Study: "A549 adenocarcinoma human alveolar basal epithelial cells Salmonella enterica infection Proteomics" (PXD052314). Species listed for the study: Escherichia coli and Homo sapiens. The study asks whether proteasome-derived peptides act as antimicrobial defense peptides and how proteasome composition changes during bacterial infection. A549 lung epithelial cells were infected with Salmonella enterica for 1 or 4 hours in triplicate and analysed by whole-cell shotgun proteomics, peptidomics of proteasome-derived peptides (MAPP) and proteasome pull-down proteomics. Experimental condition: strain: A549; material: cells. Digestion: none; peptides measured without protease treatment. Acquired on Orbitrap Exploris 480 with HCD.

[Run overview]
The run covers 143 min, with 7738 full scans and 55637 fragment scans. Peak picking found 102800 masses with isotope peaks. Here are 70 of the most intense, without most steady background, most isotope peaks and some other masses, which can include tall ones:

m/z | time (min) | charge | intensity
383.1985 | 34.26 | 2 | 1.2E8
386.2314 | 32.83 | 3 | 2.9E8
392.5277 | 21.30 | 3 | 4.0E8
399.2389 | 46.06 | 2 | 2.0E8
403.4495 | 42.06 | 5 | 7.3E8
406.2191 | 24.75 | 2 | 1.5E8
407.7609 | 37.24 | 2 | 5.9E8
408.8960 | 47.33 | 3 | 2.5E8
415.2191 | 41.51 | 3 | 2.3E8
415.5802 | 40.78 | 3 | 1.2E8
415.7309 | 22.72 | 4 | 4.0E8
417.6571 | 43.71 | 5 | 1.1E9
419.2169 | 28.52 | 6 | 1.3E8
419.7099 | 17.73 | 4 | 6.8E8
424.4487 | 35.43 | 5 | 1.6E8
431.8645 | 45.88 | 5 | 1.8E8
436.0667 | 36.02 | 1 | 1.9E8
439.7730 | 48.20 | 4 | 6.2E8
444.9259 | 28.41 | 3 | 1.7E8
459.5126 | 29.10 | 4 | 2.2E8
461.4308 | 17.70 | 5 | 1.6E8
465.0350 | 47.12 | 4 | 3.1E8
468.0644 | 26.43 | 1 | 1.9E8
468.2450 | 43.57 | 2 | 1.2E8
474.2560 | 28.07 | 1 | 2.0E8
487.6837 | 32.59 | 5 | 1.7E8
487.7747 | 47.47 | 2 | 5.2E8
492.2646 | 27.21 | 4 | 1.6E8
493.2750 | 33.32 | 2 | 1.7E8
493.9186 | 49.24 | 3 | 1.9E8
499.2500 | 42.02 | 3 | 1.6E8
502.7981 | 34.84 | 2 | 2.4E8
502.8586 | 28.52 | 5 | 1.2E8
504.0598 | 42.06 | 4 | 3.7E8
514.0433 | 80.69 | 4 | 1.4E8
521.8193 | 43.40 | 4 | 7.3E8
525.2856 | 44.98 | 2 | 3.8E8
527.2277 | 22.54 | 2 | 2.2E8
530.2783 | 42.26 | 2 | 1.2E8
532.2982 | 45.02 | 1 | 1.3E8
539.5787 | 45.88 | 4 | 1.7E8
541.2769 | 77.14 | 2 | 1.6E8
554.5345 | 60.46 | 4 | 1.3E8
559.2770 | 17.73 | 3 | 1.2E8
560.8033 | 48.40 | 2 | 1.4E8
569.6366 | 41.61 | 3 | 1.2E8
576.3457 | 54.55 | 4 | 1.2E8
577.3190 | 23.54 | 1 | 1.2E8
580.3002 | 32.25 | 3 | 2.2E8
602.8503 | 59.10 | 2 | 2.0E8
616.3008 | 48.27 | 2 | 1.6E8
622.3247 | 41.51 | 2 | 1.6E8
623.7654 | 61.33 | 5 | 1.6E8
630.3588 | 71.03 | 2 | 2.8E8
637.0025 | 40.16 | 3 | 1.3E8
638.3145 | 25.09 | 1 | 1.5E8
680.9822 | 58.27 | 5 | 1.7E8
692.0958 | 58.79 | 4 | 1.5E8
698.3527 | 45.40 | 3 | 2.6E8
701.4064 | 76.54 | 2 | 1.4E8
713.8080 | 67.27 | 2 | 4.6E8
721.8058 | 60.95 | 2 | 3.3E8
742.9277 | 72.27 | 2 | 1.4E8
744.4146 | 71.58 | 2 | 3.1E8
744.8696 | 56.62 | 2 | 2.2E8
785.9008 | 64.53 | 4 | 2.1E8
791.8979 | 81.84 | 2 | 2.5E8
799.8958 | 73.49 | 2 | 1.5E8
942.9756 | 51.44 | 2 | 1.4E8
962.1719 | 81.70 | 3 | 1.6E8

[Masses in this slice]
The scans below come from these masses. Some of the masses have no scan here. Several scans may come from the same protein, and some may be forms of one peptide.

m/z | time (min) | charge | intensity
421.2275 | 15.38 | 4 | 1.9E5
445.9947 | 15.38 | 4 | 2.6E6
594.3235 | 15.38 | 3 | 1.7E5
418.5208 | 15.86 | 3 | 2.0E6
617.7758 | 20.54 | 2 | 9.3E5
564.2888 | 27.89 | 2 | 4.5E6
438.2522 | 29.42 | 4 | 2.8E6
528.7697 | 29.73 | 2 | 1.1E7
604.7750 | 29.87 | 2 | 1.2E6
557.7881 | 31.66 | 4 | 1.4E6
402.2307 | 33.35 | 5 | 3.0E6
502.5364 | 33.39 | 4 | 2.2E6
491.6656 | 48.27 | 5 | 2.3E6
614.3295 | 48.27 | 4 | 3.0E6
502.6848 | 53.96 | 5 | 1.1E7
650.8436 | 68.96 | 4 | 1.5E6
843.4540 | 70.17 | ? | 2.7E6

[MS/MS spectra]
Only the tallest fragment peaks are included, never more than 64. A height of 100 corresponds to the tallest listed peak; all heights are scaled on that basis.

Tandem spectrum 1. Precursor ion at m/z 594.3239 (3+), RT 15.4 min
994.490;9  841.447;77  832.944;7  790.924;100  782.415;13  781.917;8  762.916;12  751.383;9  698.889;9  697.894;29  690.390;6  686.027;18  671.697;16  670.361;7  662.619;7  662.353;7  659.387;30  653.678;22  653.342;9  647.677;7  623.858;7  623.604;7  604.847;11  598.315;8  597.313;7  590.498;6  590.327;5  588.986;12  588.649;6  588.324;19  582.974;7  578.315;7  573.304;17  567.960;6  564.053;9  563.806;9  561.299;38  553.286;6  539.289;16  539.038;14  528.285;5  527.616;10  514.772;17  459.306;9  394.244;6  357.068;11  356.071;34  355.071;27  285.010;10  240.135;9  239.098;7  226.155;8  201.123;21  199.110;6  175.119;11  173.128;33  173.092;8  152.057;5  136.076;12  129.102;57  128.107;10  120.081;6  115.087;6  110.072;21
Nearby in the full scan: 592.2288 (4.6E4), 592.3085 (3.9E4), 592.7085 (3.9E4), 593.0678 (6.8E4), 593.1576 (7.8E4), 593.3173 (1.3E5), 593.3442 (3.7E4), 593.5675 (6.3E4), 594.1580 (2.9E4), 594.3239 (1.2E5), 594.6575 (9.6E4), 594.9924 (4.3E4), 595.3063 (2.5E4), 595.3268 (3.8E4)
Likeliest peptide: VTGEWGRAHKAEGKVR
Estimated probability: 0.99
Fragment assignments:
| m/z | ion |
|---|---|
| 790.924 | y_14(2+) |
| 841.447 | y_15(2+) |
| 561.299 | y_15(3+) |
| 173.128 | a_2 |
| 659.387 | y_6 |
| 697.894 | y_12(2+) |
| 110.072 | imm H |
| 201.123 | b_2 |
| 588.324 | parent-H2O(3+) |
| 782.415 | y_14-NH3(2+) |
| 588.986 | parent-NH3(3+)+i |
| 604.847 | y_11(2+) |
| 175.119 | y_1 |
| 527.616 | y_14(3+) |
| 994.490 | b_9 |
| 240.135 | b_3-H2O |
| 459.306 | y_4 |
| 781.917 | y_14-H2O(2+) |
| 597.313 | b_11(2+) |
| 832.944 | y_15-NH3(2+) |
| 588.649 | parent-NH3(3+) |
| 394.244 | y_7(2+) |
| 553.286 | b_10-NH3(2+) |

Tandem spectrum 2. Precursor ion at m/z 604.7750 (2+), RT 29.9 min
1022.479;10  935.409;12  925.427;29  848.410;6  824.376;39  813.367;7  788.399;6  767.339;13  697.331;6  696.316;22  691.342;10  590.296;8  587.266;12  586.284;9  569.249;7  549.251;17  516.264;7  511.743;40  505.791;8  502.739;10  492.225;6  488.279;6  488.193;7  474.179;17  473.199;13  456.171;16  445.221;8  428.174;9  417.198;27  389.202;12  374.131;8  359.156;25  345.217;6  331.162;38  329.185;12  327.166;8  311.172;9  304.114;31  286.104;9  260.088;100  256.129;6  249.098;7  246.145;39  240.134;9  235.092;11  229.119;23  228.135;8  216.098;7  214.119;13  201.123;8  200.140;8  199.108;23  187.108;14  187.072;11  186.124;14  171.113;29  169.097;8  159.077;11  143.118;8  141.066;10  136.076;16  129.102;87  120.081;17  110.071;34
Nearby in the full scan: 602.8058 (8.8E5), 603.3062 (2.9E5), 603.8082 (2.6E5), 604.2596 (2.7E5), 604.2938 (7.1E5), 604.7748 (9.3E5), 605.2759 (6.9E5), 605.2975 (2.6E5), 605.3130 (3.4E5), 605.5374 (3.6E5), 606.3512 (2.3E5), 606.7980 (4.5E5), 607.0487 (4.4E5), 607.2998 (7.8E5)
Likeliest peptide: ADPTGAFGKETD
Estimated probability: 0.99
Fragment assignments:
| m/z | ion |
|---|---|
| 511.743 | y_10(2+) |
| 824.376 | y_8 |
| 925.427 | y_9 |
| 696.316 | y_6 |
| 549.251 | y_5 |
| 120.081 | imm F |
| 159.077 | a_2 |
| 235.092 | y_2 |
| 187.072 | b_2 |
| 1022.479 | y_10 |
| 502.739 | y_10-H2O(2+) |
| 327.166 | int(PTGA) |
| 569.249 | y_11(2+) |
| 492.225 | y_4 |
| 256.129 | a_3 |

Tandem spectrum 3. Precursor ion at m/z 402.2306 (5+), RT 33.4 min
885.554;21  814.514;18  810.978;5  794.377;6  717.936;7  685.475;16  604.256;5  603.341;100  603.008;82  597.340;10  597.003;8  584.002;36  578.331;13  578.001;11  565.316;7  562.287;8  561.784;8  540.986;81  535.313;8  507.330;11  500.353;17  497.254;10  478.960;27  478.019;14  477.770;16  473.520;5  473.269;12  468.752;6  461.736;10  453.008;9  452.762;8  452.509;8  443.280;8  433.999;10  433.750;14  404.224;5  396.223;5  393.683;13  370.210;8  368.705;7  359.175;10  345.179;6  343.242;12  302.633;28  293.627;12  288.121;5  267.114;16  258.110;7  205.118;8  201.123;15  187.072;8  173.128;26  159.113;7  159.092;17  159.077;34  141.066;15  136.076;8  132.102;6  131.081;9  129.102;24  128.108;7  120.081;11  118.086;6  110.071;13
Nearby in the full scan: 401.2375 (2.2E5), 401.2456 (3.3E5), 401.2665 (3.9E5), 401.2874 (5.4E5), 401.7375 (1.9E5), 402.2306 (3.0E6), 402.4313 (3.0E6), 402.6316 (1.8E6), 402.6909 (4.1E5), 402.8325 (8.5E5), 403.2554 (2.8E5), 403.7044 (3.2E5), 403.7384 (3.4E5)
Compared with scan 1, this peptide measures about 226.17 Da heavier. Shared peaks include scan 1's b_2. Shifted by that mass, divided by the ion's charge: that scan's y_4 to 685.475 (y_6 here), y_6 to 885.554 (y_8 here), y_7(2+) to 507.330 (y_9(2+) here), y_11(2+) to 717.936 (y_13(2+) here), y_12(2+) to 810.978 (y_14(2+) here).
Likeliest peptide: VTGEWGRAHKAEGKVRLL
Estimated probability: 0.99
Fragment assignments:
| m/z | ion |
|---|---|
| 603.341 | y_16(3+)+i |
| 603.008 | y_16(3+) |
| 540.986 | y_14(3+) |
| 584.002 | y_15(3+) |
| 159.077 | int(TG) |
| 478.960 | y_13(3+) |
| 173.128 | a_2 |
| 885.554 | y_8 |
| 814.514 | y_7 |
| 159.092 | imm W |
| 500.353 | y_4 |
| 685.475 | y_6 |
| 201.123 | b_2 |
| 141.066 | int(TG-H2O) |
| 110.071 | imm H |
| 343.242 | y_6(2+) |
| 507.330 | y_9(2+) |
| 131.081 | int(TG-CO) |
| 443.280 | y_8(2+) |
| 187.072 | int(GE) |
| 717.936 | y_13(2+) |
| 258.110 | int(AEG) |
| 132.102 | y_1 |
| 810.978 | y_14(2+) |
| 288.121 | int(TGE) |

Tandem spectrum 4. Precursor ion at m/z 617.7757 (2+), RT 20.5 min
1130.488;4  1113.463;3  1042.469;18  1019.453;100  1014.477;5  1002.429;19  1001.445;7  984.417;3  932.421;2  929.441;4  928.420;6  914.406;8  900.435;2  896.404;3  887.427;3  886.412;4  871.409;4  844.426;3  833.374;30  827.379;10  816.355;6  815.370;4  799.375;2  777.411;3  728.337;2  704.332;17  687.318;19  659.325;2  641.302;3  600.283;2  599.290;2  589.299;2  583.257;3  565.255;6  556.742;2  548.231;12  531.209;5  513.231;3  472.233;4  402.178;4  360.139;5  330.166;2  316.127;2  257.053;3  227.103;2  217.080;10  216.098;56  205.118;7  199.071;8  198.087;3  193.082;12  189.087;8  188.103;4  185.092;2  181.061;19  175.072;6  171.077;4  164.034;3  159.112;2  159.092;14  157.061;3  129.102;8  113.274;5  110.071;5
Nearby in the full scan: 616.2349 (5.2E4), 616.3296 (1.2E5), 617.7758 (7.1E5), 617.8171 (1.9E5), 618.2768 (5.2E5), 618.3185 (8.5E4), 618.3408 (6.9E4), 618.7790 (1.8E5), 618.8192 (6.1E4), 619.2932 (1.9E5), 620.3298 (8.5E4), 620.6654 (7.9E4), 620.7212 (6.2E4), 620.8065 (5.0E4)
Likeliest peptide: SQWERPSGNSS
Estimated probability: 0.99
Fragment assignments:
| m/z | ion |
|---|---|
| 1019.453 | y_9 |
| 216.098 | b_2 |
| 833.374 | y_8 |
| 687.318 | b_5 |
| 1002.429 | y_9-NH3 |
| 1042.469 | b_9 |
| 704.332 | y_7 |
| 159.092 | imm W |
| 193.082 | y_2 |
| 548.231 | y_6 |
| 199.071 | b_2-NH3 |
| 1001.445 | y_9-H2O |
| 928.420 | b_8 |
| 565.255 | b_10(2+) |
| 816.355 | y_8-NH3 |
| 175.072 | y_2-H2O |
| 1014.477 | a_9 |
| 815.370 | y_8-H2O |
| 871.409 | b_7 |
| 188.103 | a_2 |
| 1130.488 | y_10-NH3 |
| 472.233 | int(WER) |
| 402.178 | b_3 |
| 198.087 | b_2-H2O |
| 556.742 | b_10-NH3(2+) |
| 659.325 | a_5 |
| 900.435 | a_8 |
| 185.092 | int(PS) |
| 316.127 | int(WE) |

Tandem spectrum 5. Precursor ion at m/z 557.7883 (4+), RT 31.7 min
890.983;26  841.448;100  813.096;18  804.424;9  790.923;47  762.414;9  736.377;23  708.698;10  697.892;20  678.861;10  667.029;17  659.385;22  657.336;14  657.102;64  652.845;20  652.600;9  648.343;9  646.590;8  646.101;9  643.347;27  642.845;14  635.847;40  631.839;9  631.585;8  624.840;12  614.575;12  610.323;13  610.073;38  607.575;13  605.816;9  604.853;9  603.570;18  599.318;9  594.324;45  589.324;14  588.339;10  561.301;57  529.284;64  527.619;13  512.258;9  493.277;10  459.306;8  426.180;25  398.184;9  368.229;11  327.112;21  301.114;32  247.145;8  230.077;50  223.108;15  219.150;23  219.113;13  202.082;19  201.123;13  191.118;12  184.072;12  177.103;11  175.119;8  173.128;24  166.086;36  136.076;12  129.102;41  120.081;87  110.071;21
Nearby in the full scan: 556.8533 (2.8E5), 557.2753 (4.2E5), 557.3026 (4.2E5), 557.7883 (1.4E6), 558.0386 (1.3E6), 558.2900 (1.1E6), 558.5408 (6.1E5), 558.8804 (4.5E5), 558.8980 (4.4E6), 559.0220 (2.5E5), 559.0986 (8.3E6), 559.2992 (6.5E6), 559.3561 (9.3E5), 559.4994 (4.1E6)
Against scan 1, this peptide measures about 447.17 Da heavier. Shared peaks include that scan's y_4, y_6, y_11(2+), y_12(2+), y_14(2+), y_14(3+), y_15(2+) and y_15(3+).
Likeliest peptide: NDAFVTGEWGRAHKAEGKVR
Estimated probability: 0.99
Fragment assignments:
| m/z | ion |
|---|---|
| 841.448 | y_15(2+) |
| 120.081 | imm F |
| 561.301 | y_15(3+) |
| 230.077 | b_2 |
| 790.923 | y_14(2+) |
| 594.324 | y_16(3+) |
| 301.114 | b_3 |
| 643.347 | y_17(3+) |
| 890.983 | y_16(2+) |
| 173.128 | int(VT-CO) |
| 219.150 | int(FV-CO) |
| 659.385 | y_6 |
| 110.071 | imm H |
| 697.892 | y_12(2+) |
| 202.082 | a_2 |
| 667.029 | y_18(3+) |
| 219.113 | int(AF) |
| 527.619 | y_14(3+) |
| 201.123 | int(VT) |
| 191.118 | int(AF-CO) |
| 604.853 | y_11(2+) |
| 762.414 | y_13(2+) |
| 247.145 | int(FV) |
| 459.306 | y_4 |
| 175.119 | y_1 |

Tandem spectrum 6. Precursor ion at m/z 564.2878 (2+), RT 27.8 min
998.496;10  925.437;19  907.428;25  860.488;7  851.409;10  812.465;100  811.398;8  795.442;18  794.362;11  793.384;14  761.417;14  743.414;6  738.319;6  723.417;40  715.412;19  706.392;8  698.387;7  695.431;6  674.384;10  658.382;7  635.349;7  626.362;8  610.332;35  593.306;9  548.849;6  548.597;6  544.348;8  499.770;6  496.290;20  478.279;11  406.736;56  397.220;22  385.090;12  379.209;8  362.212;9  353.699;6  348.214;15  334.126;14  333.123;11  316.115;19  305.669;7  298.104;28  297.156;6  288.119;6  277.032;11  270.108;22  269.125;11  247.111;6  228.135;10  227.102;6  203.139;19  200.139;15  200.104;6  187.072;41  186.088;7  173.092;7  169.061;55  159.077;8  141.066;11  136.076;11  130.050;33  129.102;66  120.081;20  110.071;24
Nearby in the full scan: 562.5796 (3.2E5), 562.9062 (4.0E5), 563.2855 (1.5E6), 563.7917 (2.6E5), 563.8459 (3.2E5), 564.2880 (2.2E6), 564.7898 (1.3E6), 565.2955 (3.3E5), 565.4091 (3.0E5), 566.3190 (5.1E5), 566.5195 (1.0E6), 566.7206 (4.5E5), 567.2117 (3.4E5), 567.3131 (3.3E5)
Likeliest peptide: EGEPGNKVNLA
Estimated probability: 0.99
Fragment assignments:
| m/z | ion |
|---|---|
| 812.465 | y_8 |
| 406.736 | y_8(2+) |
| 169.061 | b_2-H2O |
| 187.072 | b_2 |
| 610.332 | int(PGNKVN) |
| 298.104 | b_3-H2O |
| 907.428 | b_9-H2O |
| 397.220 | int(PGNK) |
| 496.290 | int(PGNKV) |
| 925.437 | b_9 |
| 203.139 | y_2 |
| 316.115 | b_3 |
| 715.412 | y_7 |
| 795.442 | y_8-NH3 |
| 200.139 | int(NL-CO) |
| 793.384 | b_8-H2O |
| 269.125 | int(PGN) |
| 794.362 | b_8-NH3 |
| 228.135 | int(NL) |
| 811.398 | b_8 |
| 544.348 | y_5 |
| 159.077 | a_2 |
| 698.387 | y_7-NH3 |
| 288.119 | a_3 |
| 227.102 | int(EP) |
| 499.770 | y_10(2+) |

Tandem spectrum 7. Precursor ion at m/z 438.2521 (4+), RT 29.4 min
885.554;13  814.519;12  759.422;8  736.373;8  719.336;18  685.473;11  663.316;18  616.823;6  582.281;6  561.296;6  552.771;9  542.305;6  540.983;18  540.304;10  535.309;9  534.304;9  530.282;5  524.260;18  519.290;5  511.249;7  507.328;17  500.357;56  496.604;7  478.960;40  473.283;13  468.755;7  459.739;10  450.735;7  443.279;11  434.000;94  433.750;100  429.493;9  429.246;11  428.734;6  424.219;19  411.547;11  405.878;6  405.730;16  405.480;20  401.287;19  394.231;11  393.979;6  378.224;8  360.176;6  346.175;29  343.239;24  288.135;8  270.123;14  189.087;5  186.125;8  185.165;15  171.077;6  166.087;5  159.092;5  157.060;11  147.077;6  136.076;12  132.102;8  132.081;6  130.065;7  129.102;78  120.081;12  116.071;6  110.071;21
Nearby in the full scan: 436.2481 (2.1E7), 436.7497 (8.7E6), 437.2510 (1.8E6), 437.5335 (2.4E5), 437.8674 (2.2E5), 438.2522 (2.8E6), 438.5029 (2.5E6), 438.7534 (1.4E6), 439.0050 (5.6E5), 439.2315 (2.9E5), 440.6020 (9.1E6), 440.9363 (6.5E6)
Compared with scan 3, this peptide measures about 257.14 Da lighter. Shared peaks include scan 3's y_6, y_6(2+), y_7, y_8, y_8(2+), y_9(2+), y_13(3+) and y_14(3+).
Likeliest peptide: EWGRAHKAEGKVRLL
Estimated probability: 0.99
Fragment assignments:
| m/z | ion |
|---|---|
| 433.750 | parent-H2O(4+) |
| 434.000 | parent-NH3(4+) |
| 500.357 | y_4 |
| 478.960 | y_13(3+) |
| 343.239 | y_6(2+) |
| 110.071 | imm H |
| 424.219 | b_7-H2O(2+) |
| 401.287 | y_3 |
| 540.983 | y_14(3+) |
| 524.260 | b_9-H2O(2+) |
| 719.336 | b_6-H2O |
| 507.328 | y_9(2+) |
| 885.554 | y_8 |
| 814.519 | y_7 |
| 685.473 | y_6 |
| 443.279 | y_8(2+) |
| 540.304 | b_14(3+) |
| 459.739 | b_8-H2O(2+) |
| 552.771 | b_10-H2O(2+) |
| 288.135 | a_2 |
| 186.125 | int(GK) |
| 132.102 | y_1 |
| 511.249 | b_4-H2O |
| 360.176 | b_6-H2O(2+) |
| 616.823 | b_11-H2O(2+) |
| 582.281 | b_5-H2O |
| 159.092 | imm W |

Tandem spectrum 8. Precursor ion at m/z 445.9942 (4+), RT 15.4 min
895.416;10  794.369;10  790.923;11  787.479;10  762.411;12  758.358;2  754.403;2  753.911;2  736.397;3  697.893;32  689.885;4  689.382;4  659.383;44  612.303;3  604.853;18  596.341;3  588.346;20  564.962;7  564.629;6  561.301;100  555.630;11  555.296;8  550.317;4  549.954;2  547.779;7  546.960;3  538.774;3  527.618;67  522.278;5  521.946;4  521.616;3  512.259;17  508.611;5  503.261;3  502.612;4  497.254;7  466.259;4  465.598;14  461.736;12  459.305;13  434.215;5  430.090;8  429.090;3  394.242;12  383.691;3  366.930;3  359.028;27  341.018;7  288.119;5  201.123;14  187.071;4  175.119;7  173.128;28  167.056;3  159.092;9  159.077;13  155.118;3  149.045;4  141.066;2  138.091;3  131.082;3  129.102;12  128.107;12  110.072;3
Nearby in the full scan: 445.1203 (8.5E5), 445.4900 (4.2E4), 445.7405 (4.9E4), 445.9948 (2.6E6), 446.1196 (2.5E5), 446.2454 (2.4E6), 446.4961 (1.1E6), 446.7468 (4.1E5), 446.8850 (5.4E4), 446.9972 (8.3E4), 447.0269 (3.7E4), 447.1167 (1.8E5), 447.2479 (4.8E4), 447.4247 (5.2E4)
Same neutral mass as scan 1, in a different charge state and at about the same time. Shared peaks include that scan's y_4, y_6, y_7(2+), y_11(2+), y_12(2+), y_14(2+), y_14(3+) and y_15(3+).
Likeliest peptide: VTGEWGRAHKAEGKVR
Estimated probability: 0.99
Fragment assignments:
| m/z | ion |
|---|---|
| 561.301 | y_15(3+) |
| 527.618 | y_14(3+) |
| 659.383 | y_6 |
| 697.893 | y_12(2+) |
| 173.128 | a_2 |
| 588.346 | y_5 |
| 604.853 | y_11(2+) |
| 465.598 | y_12(3+) |
| 201.123 | b_2 |
| 459.305 | y_4 |
| 159.077 | int(TG) |
| 394.242 | y_7(2+) |
| 762.411 | y_13(2+) |
| 790.923 | y_14(2+) |
| 787.479 | y_7 |
| 159.092 | imm W |
| 175.119 | y_1 |
| 508.611 | y_13(3+) |
| 288.119 | int(TGE) |
| 187.071 | int(GE) |
| 689.885 | y_12-NH3(2+)+i |
| 689.382 | y_12-NH3(2+) |
| 596.341 | y_11-NH3(2+) |
| 131.082 | int(TG-CO) |
| 503.261 | b_14(3+) |
| 110.072 | imm H |
| 141.066 | int(TG-H2O) |

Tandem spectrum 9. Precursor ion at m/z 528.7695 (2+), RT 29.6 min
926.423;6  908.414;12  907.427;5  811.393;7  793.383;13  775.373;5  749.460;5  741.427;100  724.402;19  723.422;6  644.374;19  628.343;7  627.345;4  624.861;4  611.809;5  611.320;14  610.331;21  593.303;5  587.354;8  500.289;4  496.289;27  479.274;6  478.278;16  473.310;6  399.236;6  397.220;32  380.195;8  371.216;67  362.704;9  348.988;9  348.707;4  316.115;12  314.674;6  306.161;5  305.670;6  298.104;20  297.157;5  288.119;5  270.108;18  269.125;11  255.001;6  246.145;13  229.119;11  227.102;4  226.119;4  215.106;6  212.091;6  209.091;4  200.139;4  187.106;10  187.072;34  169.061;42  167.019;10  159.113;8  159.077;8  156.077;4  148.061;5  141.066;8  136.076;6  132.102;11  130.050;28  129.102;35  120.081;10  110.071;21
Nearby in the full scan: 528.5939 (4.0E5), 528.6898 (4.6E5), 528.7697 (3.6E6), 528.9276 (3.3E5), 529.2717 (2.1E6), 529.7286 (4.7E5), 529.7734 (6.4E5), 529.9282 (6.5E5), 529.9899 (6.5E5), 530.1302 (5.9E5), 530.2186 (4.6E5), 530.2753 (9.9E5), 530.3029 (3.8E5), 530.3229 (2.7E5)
Against scan 6, this peptide measures about 71.04 Da lighter. The peaks in common include scan 6's b_2, b_3 and b_8. Moved by the same mass, divided by the ion's charge: scan 6's y_2 to 132.102 (y_1 here), y_5 to 473.310 (y_4 here), y_7 to 644.374 (y_6 here), y_8 to 741.427 (y_7 here), y_8(2+) to 371.216 (y_7(2+) here).
Likeliest peptide: EGEPGNKVNL
Estimated probability: 0.99
Fragment assignments:
| m/z | ion |
|---|---|
| 741.427 | y_7 |
| 371.216 | y_7(2+) |
| 169.061 | b_2-H2O |
| 187.072 | b_2 |
| 397.220 | int(PGNK) |
| 496.289 | int(PGNKV) |
| 610.331 | int(PGNKVN) |
| 298.104 | b_3-H2O |
| 644.374 | y_6 |
| 724.402 | y_7-NH3 |
| 793.383 | b_8-H2O |
| 246.145 | y_2 |
| 908.414 | b_9-NH3 |
| 316.115 | b_3 |
| 269.125 | int(PGN) |
| 132.102 | y_1 |
| 229.119 | y_2-NH3 |
| 362.704 | y_7-NH3(2+) |
| 587.354 | y_5 |
| 159.077 | a_2 |
| 811.393 | b_8 |
| 473.310 | y_4 |
| 399.236 | int(GNKV) |
| 907.427 | b_9-H2O |
| 288.119 | a_3 |
| 627.345 | y_6-NH3 |
| 209.091 | int(EP-H2O) |
| 227.102 | int(EP) |

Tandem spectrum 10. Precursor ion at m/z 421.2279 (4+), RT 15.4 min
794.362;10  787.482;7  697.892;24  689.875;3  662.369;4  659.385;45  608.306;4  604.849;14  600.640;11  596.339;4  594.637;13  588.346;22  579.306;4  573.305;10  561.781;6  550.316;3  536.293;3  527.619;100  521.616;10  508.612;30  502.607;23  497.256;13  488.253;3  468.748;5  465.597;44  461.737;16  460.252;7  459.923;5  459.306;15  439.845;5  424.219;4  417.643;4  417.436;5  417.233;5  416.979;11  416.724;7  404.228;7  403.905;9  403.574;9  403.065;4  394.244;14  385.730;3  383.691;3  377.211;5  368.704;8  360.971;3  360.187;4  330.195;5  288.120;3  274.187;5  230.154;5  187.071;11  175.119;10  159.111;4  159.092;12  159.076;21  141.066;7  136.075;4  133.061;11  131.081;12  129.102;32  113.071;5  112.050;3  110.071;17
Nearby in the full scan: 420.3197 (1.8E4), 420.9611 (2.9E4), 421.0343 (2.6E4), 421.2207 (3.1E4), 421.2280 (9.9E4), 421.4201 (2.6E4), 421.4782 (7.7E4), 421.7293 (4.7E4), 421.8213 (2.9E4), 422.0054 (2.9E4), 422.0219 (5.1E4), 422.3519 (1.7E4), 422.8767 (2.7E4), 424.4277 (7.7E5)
Relative to scan 8, the neutral mass is about 99.07 Da lighter. Recurring here: scan 8's y_6, y_7, y_7(2+), y_11(2+), y_12(2+), y_12(3+), y_13(3+) and y_14(3+).
Likeliest peptide: TGEWGRAHKAEGKVR
Estimated probability: 0.99
Fragment assignments:
| m/z | ion |
|---|---|
| 527.619 | y_14(3+) |
| 659.385 | y_6 |
| 465.597 | y_12(3+) |
| 508.612 | y_13(3+) |
| 697.892 | y_12(2+) |
| 588.346 | y_5 |
| 159.076 | b_2 |
| 110.071 | imm H |
| 459.306 | y_4 |
| 394.244 | y_7(2+) |
| 604.849 | y_11(2+) |
| 131.081 | a_2 |
| 159.092 | imm W |
| 187.071 | int(GE) |
| 416.979 | parent-H2O(4+)+i |
| 175.119 | y_1 |
| 403.905 | y_11(3+)+i |
| 403.574 | y_11(3+) |
| 787.482 | y_7 |
| 416.724 | parent-H2O(4+) |
| 141.066 | b_2-H2O |
| 330.195 | y_6(2+) |
| 417.233 | parent-H2O(4+)+2i |
| 274.187 | y_2 |
| 230.154 | y_4(2+) |
| 596.339 | y_11-NH3(2+) |
| 385.730 | y_7-NH3(2+) |
| 288.120 | b_3 |

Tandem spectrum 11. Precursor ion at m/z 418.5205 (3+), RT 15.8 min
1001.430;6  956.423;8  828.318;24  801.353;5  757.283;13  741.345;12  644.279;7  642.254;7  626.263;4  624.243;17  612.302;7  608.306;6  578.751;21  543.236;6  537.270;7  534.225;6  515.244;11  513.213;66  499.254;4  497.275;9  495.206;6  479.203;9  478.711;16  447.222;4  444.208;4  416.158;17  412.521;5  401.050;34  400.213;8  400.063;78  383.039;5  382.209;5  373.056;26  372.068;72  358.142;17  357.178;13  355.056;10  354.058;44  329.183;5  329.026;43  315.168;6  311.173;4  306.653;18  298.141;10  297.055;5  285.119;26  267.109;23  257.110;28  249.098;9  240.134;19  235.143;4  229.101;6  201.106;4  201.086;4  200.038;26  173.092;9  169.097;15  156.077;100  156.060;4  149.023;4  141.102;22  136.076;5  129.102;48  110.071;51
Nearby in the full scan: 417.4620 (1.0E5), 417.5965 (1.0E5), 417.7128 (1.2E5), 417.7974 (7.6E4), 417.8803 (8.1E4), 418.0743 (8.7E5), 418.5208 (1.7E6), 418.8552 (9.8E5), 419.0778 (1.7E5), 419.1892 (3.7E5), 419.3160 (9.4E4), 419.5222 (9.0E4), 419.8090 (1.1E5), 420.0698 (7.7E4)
Likeliest peptide: none found

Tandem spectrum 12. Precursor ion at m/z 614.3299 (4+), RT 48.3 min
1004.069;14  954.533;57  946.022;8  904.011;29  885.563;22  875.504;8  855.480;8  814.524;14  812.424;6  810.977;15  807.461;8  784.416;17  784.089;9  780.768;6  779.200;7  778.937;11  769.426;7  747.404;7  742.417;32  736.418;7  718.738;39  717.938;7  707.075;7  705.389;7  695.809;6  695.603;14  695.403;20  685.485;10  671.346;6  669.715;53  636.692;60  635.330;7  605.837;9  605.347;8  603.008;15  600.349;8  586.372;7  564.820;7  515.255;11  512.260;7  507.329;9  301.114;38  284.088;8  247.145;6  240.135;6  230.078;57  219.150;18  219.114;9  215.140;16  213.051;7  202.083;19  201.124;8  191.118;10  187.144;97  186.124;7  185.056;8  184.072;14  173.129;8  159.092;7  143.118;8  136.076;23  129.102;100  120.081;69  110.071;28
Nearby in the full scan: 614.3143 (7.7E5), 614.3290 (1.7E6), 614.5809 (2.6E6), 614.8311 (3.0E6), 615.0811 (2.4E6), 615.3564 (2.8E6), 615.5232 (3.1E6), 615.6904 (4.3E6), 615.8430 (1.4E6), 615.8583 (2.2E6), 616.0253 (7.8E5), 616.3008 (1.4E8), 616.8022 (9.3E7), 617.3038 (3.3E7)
Against scan 5, this peptide measures about 226.17 Da heavier. Recurring here: that scan's b_2 and b_3. Shifted by that mass, divided by the ion's charge: scan 5's y_6 to 885.563 (y_8 here), y_11(2+) to 717.938 (y_13(2+) here), y_12(2+) to 810.977 (y_14(2+) here), y_13(2+) to 875.504 (y_15(2+) here), y_14(2+) to 904.011 (y_16(2+) here).
Likeliest peptide: NDAFVTGEWGRAHKAEGKVRLL
Estimated probability: 0.99
Fragment assignments:
| m/z | ion |
|---|---|
| 120.081 | imm F |
| 636.692 | y_17(3+) |
| 954.533 | y_17(2+) |
| 230.078 | b_2 |
| 669.715 | y_18(3+) |
| 718.738 | y_19(3+) |
| 301.114 | b_3 |
| 742.417 | y_20(3+) |
| 904.011 | y_16(2+) |
| 110.071 | imm H |
| 885.563 | y_8 |
| 202.083 | a_2 |
| 219.150 | int(FV-CO) |
| 603.008 | y_16(3+) |
| 810.977 | y_14(2+) |
| 814.524 | y_7 |
| 1004.069 | y_18(2+) |
| 191.118 | int(AF-CO) |
| 219.114 | int(AF) |
| 507.329 | y_9(2+) |
| 201.124 | int(VT) |
| 173.129 | int(VT-CO) |
| 875.504 | y_15(2+) |
| 946.022 | y_17-NH3(2+) |
| 284.088 | b_3-NH3 |
| 717.938 | y_13(2+) |
| 159.092 | imm W |
| 213.051 | b_2-NH3 |
| 186.124 | int(GK) |
| 247.145 | int(FV) |

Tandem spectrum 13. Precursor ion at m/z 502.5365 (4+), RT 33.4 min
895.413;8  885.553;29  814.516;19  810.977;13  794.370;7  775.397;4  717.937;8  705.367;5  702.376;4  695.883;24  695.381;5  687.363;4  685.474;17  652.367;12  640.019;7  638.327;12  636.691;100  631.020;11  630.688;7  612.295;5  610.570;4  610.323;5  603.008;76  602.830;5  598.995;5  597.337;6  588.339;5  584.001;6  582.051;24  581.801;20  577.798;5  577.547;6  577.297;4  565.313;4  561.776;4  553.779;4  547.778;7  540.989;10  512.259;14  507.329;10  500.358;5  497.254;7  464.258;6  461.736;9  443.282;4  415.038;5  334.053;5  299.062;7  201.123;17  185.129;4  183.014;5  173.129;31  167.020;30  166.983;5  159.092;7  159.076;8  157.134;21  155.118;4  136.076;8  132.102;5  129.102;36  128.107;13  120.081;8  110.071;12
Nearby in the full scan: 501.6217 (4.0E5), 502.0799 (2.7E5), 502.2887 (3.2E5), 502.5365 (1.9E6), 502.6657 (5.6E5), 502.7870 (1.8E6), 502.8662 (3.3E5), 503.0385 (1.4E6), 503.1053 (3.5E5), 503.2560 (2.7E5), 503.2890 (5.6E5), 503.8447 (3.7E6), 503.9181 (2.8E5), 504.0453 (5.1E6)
The same neutral mass as scan 3, in a different charge state and at about the same time. The peaks in common include that scan's y_8, y_8(2+), y_9(2+), y_13(2+), y_14(2+), y_14(3+), y_15(3+) and y_16(3+).
Likeliest peptide: VTGEWGRAHKAEGKVRLL
Estimated probability: 0.99
Fragment assignments:
| m/z | ion |
|---|---|
| 636.691 | y_17(3+) |
| 603.008 | y_16(3+) |
| 173.129 | a_2 |
| 885.553 | y_8 |
| 814.516 | y_7 |
| 685.474 | y_6 |
| 201.123 | b_2 |
| 810.977 | y_14(2+) |
| 110.071 | imm H |
| 507.329 | y_9(2+) |
| 540.989 | y_14(3+) |
| 717.937 | y_13(2+) |
| 159.076 | int(TG) |
| 159.092 | imm W |
| 584.001 | y_15(3+) |
| 132.102 | y_1 |
| 500.358 | y_4 |
| 443.282 | y_8(2+) |

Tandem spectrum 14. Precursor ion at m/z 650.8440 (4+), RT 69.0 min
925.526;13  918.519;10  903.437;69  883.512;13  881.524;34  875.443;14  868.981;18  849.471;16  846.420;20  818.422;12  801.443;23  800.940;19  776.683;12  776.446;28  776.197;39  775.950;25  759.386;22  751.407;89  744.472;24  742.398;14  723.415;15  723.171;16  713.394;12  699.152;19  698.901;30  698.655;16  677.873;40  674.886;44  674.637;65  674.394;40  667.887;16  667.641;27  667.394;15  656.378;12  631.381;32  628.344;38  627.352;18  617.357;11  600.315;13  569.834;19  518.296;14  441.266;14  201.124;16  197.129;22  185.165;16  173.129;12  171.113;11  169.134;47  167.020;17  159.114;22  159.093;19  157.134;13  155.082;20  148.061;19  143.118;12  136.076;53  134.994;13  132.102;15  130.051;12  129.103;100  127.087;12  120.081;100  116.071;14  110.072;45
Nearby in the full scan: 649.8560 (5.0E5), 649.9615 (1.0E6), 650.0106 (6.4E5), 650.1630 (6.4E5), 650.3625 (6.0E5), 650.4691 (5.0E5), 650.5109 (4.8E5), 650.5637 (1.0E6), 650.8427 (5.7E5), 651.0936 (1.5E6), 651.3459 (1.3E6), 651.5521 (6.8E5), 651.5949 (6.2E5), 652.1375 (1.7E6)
Likeliest peptide: ALRTGEMSGPVFTDSGIHIILRTE
Estimated probability: 0.99
Fragment assignments:
| m/z | ion |
|---|---|
| 120.081 | imm F |
| 751.407 | y_13(2+) |
| 903.437 | b_9 |
| 169.134 | int(PV-CO) |
| 110.072 | imm H |
| 677.873 | y_12(2+) |
| 628.344 | b_6 |
| 881.524 | y_7 |
| 631.381 | y_5 |
| 744.472 | y_6 |
| 801.443 | y_14(2+)+i |
| 759.386 | b_7 |
| 197.129 | int(PV) |
| 846.420 | b_8 |
| 155.082 | int(GP) |
| 569.834 | y_10(2+) |
| 800.940 | y_14(2+) |
| 148.061 | y_1 |
| 627.352 | y_11(2+) |
| 868.981 | y_16-H2O(2+) |
| 849.471 | y_15(2+) |
| 742.398 | y_13-H2O(2+) |
| 875.443 | a_9 |
| 518.296 | y_4 |
| 441.266 | y_7(2+) |
| 157.134 | a_2 |
| 127.087 | int(GP-CO) |
| 130.051 | y_1-H2O |
| 818.422 | a_8 |
| 143.118 | int(GI-CO) |
| 171.113 | int(GI) |

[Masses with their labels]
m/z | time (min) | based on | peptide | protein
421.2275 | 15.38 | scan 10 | TGEWGRAHKAEGKVR | PRDX5
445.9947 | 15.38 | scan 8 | VTGEWGRAHKAEGKVR | PRDX5
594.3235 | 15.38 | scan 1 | VTGEWGRAHKAEGKVR | PRDX5
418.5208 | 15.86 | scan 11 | unknown | -
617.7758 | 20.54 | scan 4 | SQWERPSGNSS | PIN1 (or a close relative)
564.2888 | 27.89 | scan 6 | EGEPGNKVNLA | PRDX5
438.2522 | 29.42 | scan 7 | EWGRAHKAEGKVRLL | PRDX5
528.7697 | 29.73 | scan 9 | EGEPGNKVNL | PRDX5
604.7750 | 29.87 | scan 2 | ADPTGAFGKETD | PRDX5
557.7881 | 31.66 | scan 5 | NDAFVTGEWGRAHKAEGKVR | PRDX5
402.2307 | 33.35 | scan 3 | VTGEWGRAHKAEGKVRLL | PRDX5
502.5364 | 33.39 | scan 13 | VTGEWGRAHKAEGKVRLL | PRDX5
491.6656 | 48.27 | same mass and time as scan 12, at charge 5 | NDAFVTGEWGRAHKAEGKVRLL | PRDX5
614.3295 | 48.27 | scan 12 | NDAFVTGEWGRAHKAEGKVRLL | PRDX5
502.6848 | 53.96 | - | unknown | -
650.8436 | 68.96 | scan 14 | ALRTGEMSGPVFTDSGIHIILRTE | PIN1
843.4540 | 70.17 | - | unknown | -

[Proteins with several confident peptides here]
- Scans 1, 2, 3, 5, 6, 7, 8, 9, 10, 12 and 13: 9 peptides of Peroxiredoxin-5, mitochondrial (PRDX5, P30044). These scans cover residues 69-79 and 129-162 of its 214 residues.
- Scans 4 and 14: 2 peptides of Peptidyl-prolyl cis-trans isomerase NIMA-interacting 1 (PIN1, Q13526). These scans cover residues 32-42 and 140-163 of its 163 residues. 1 of the peptides could also come from a close relative.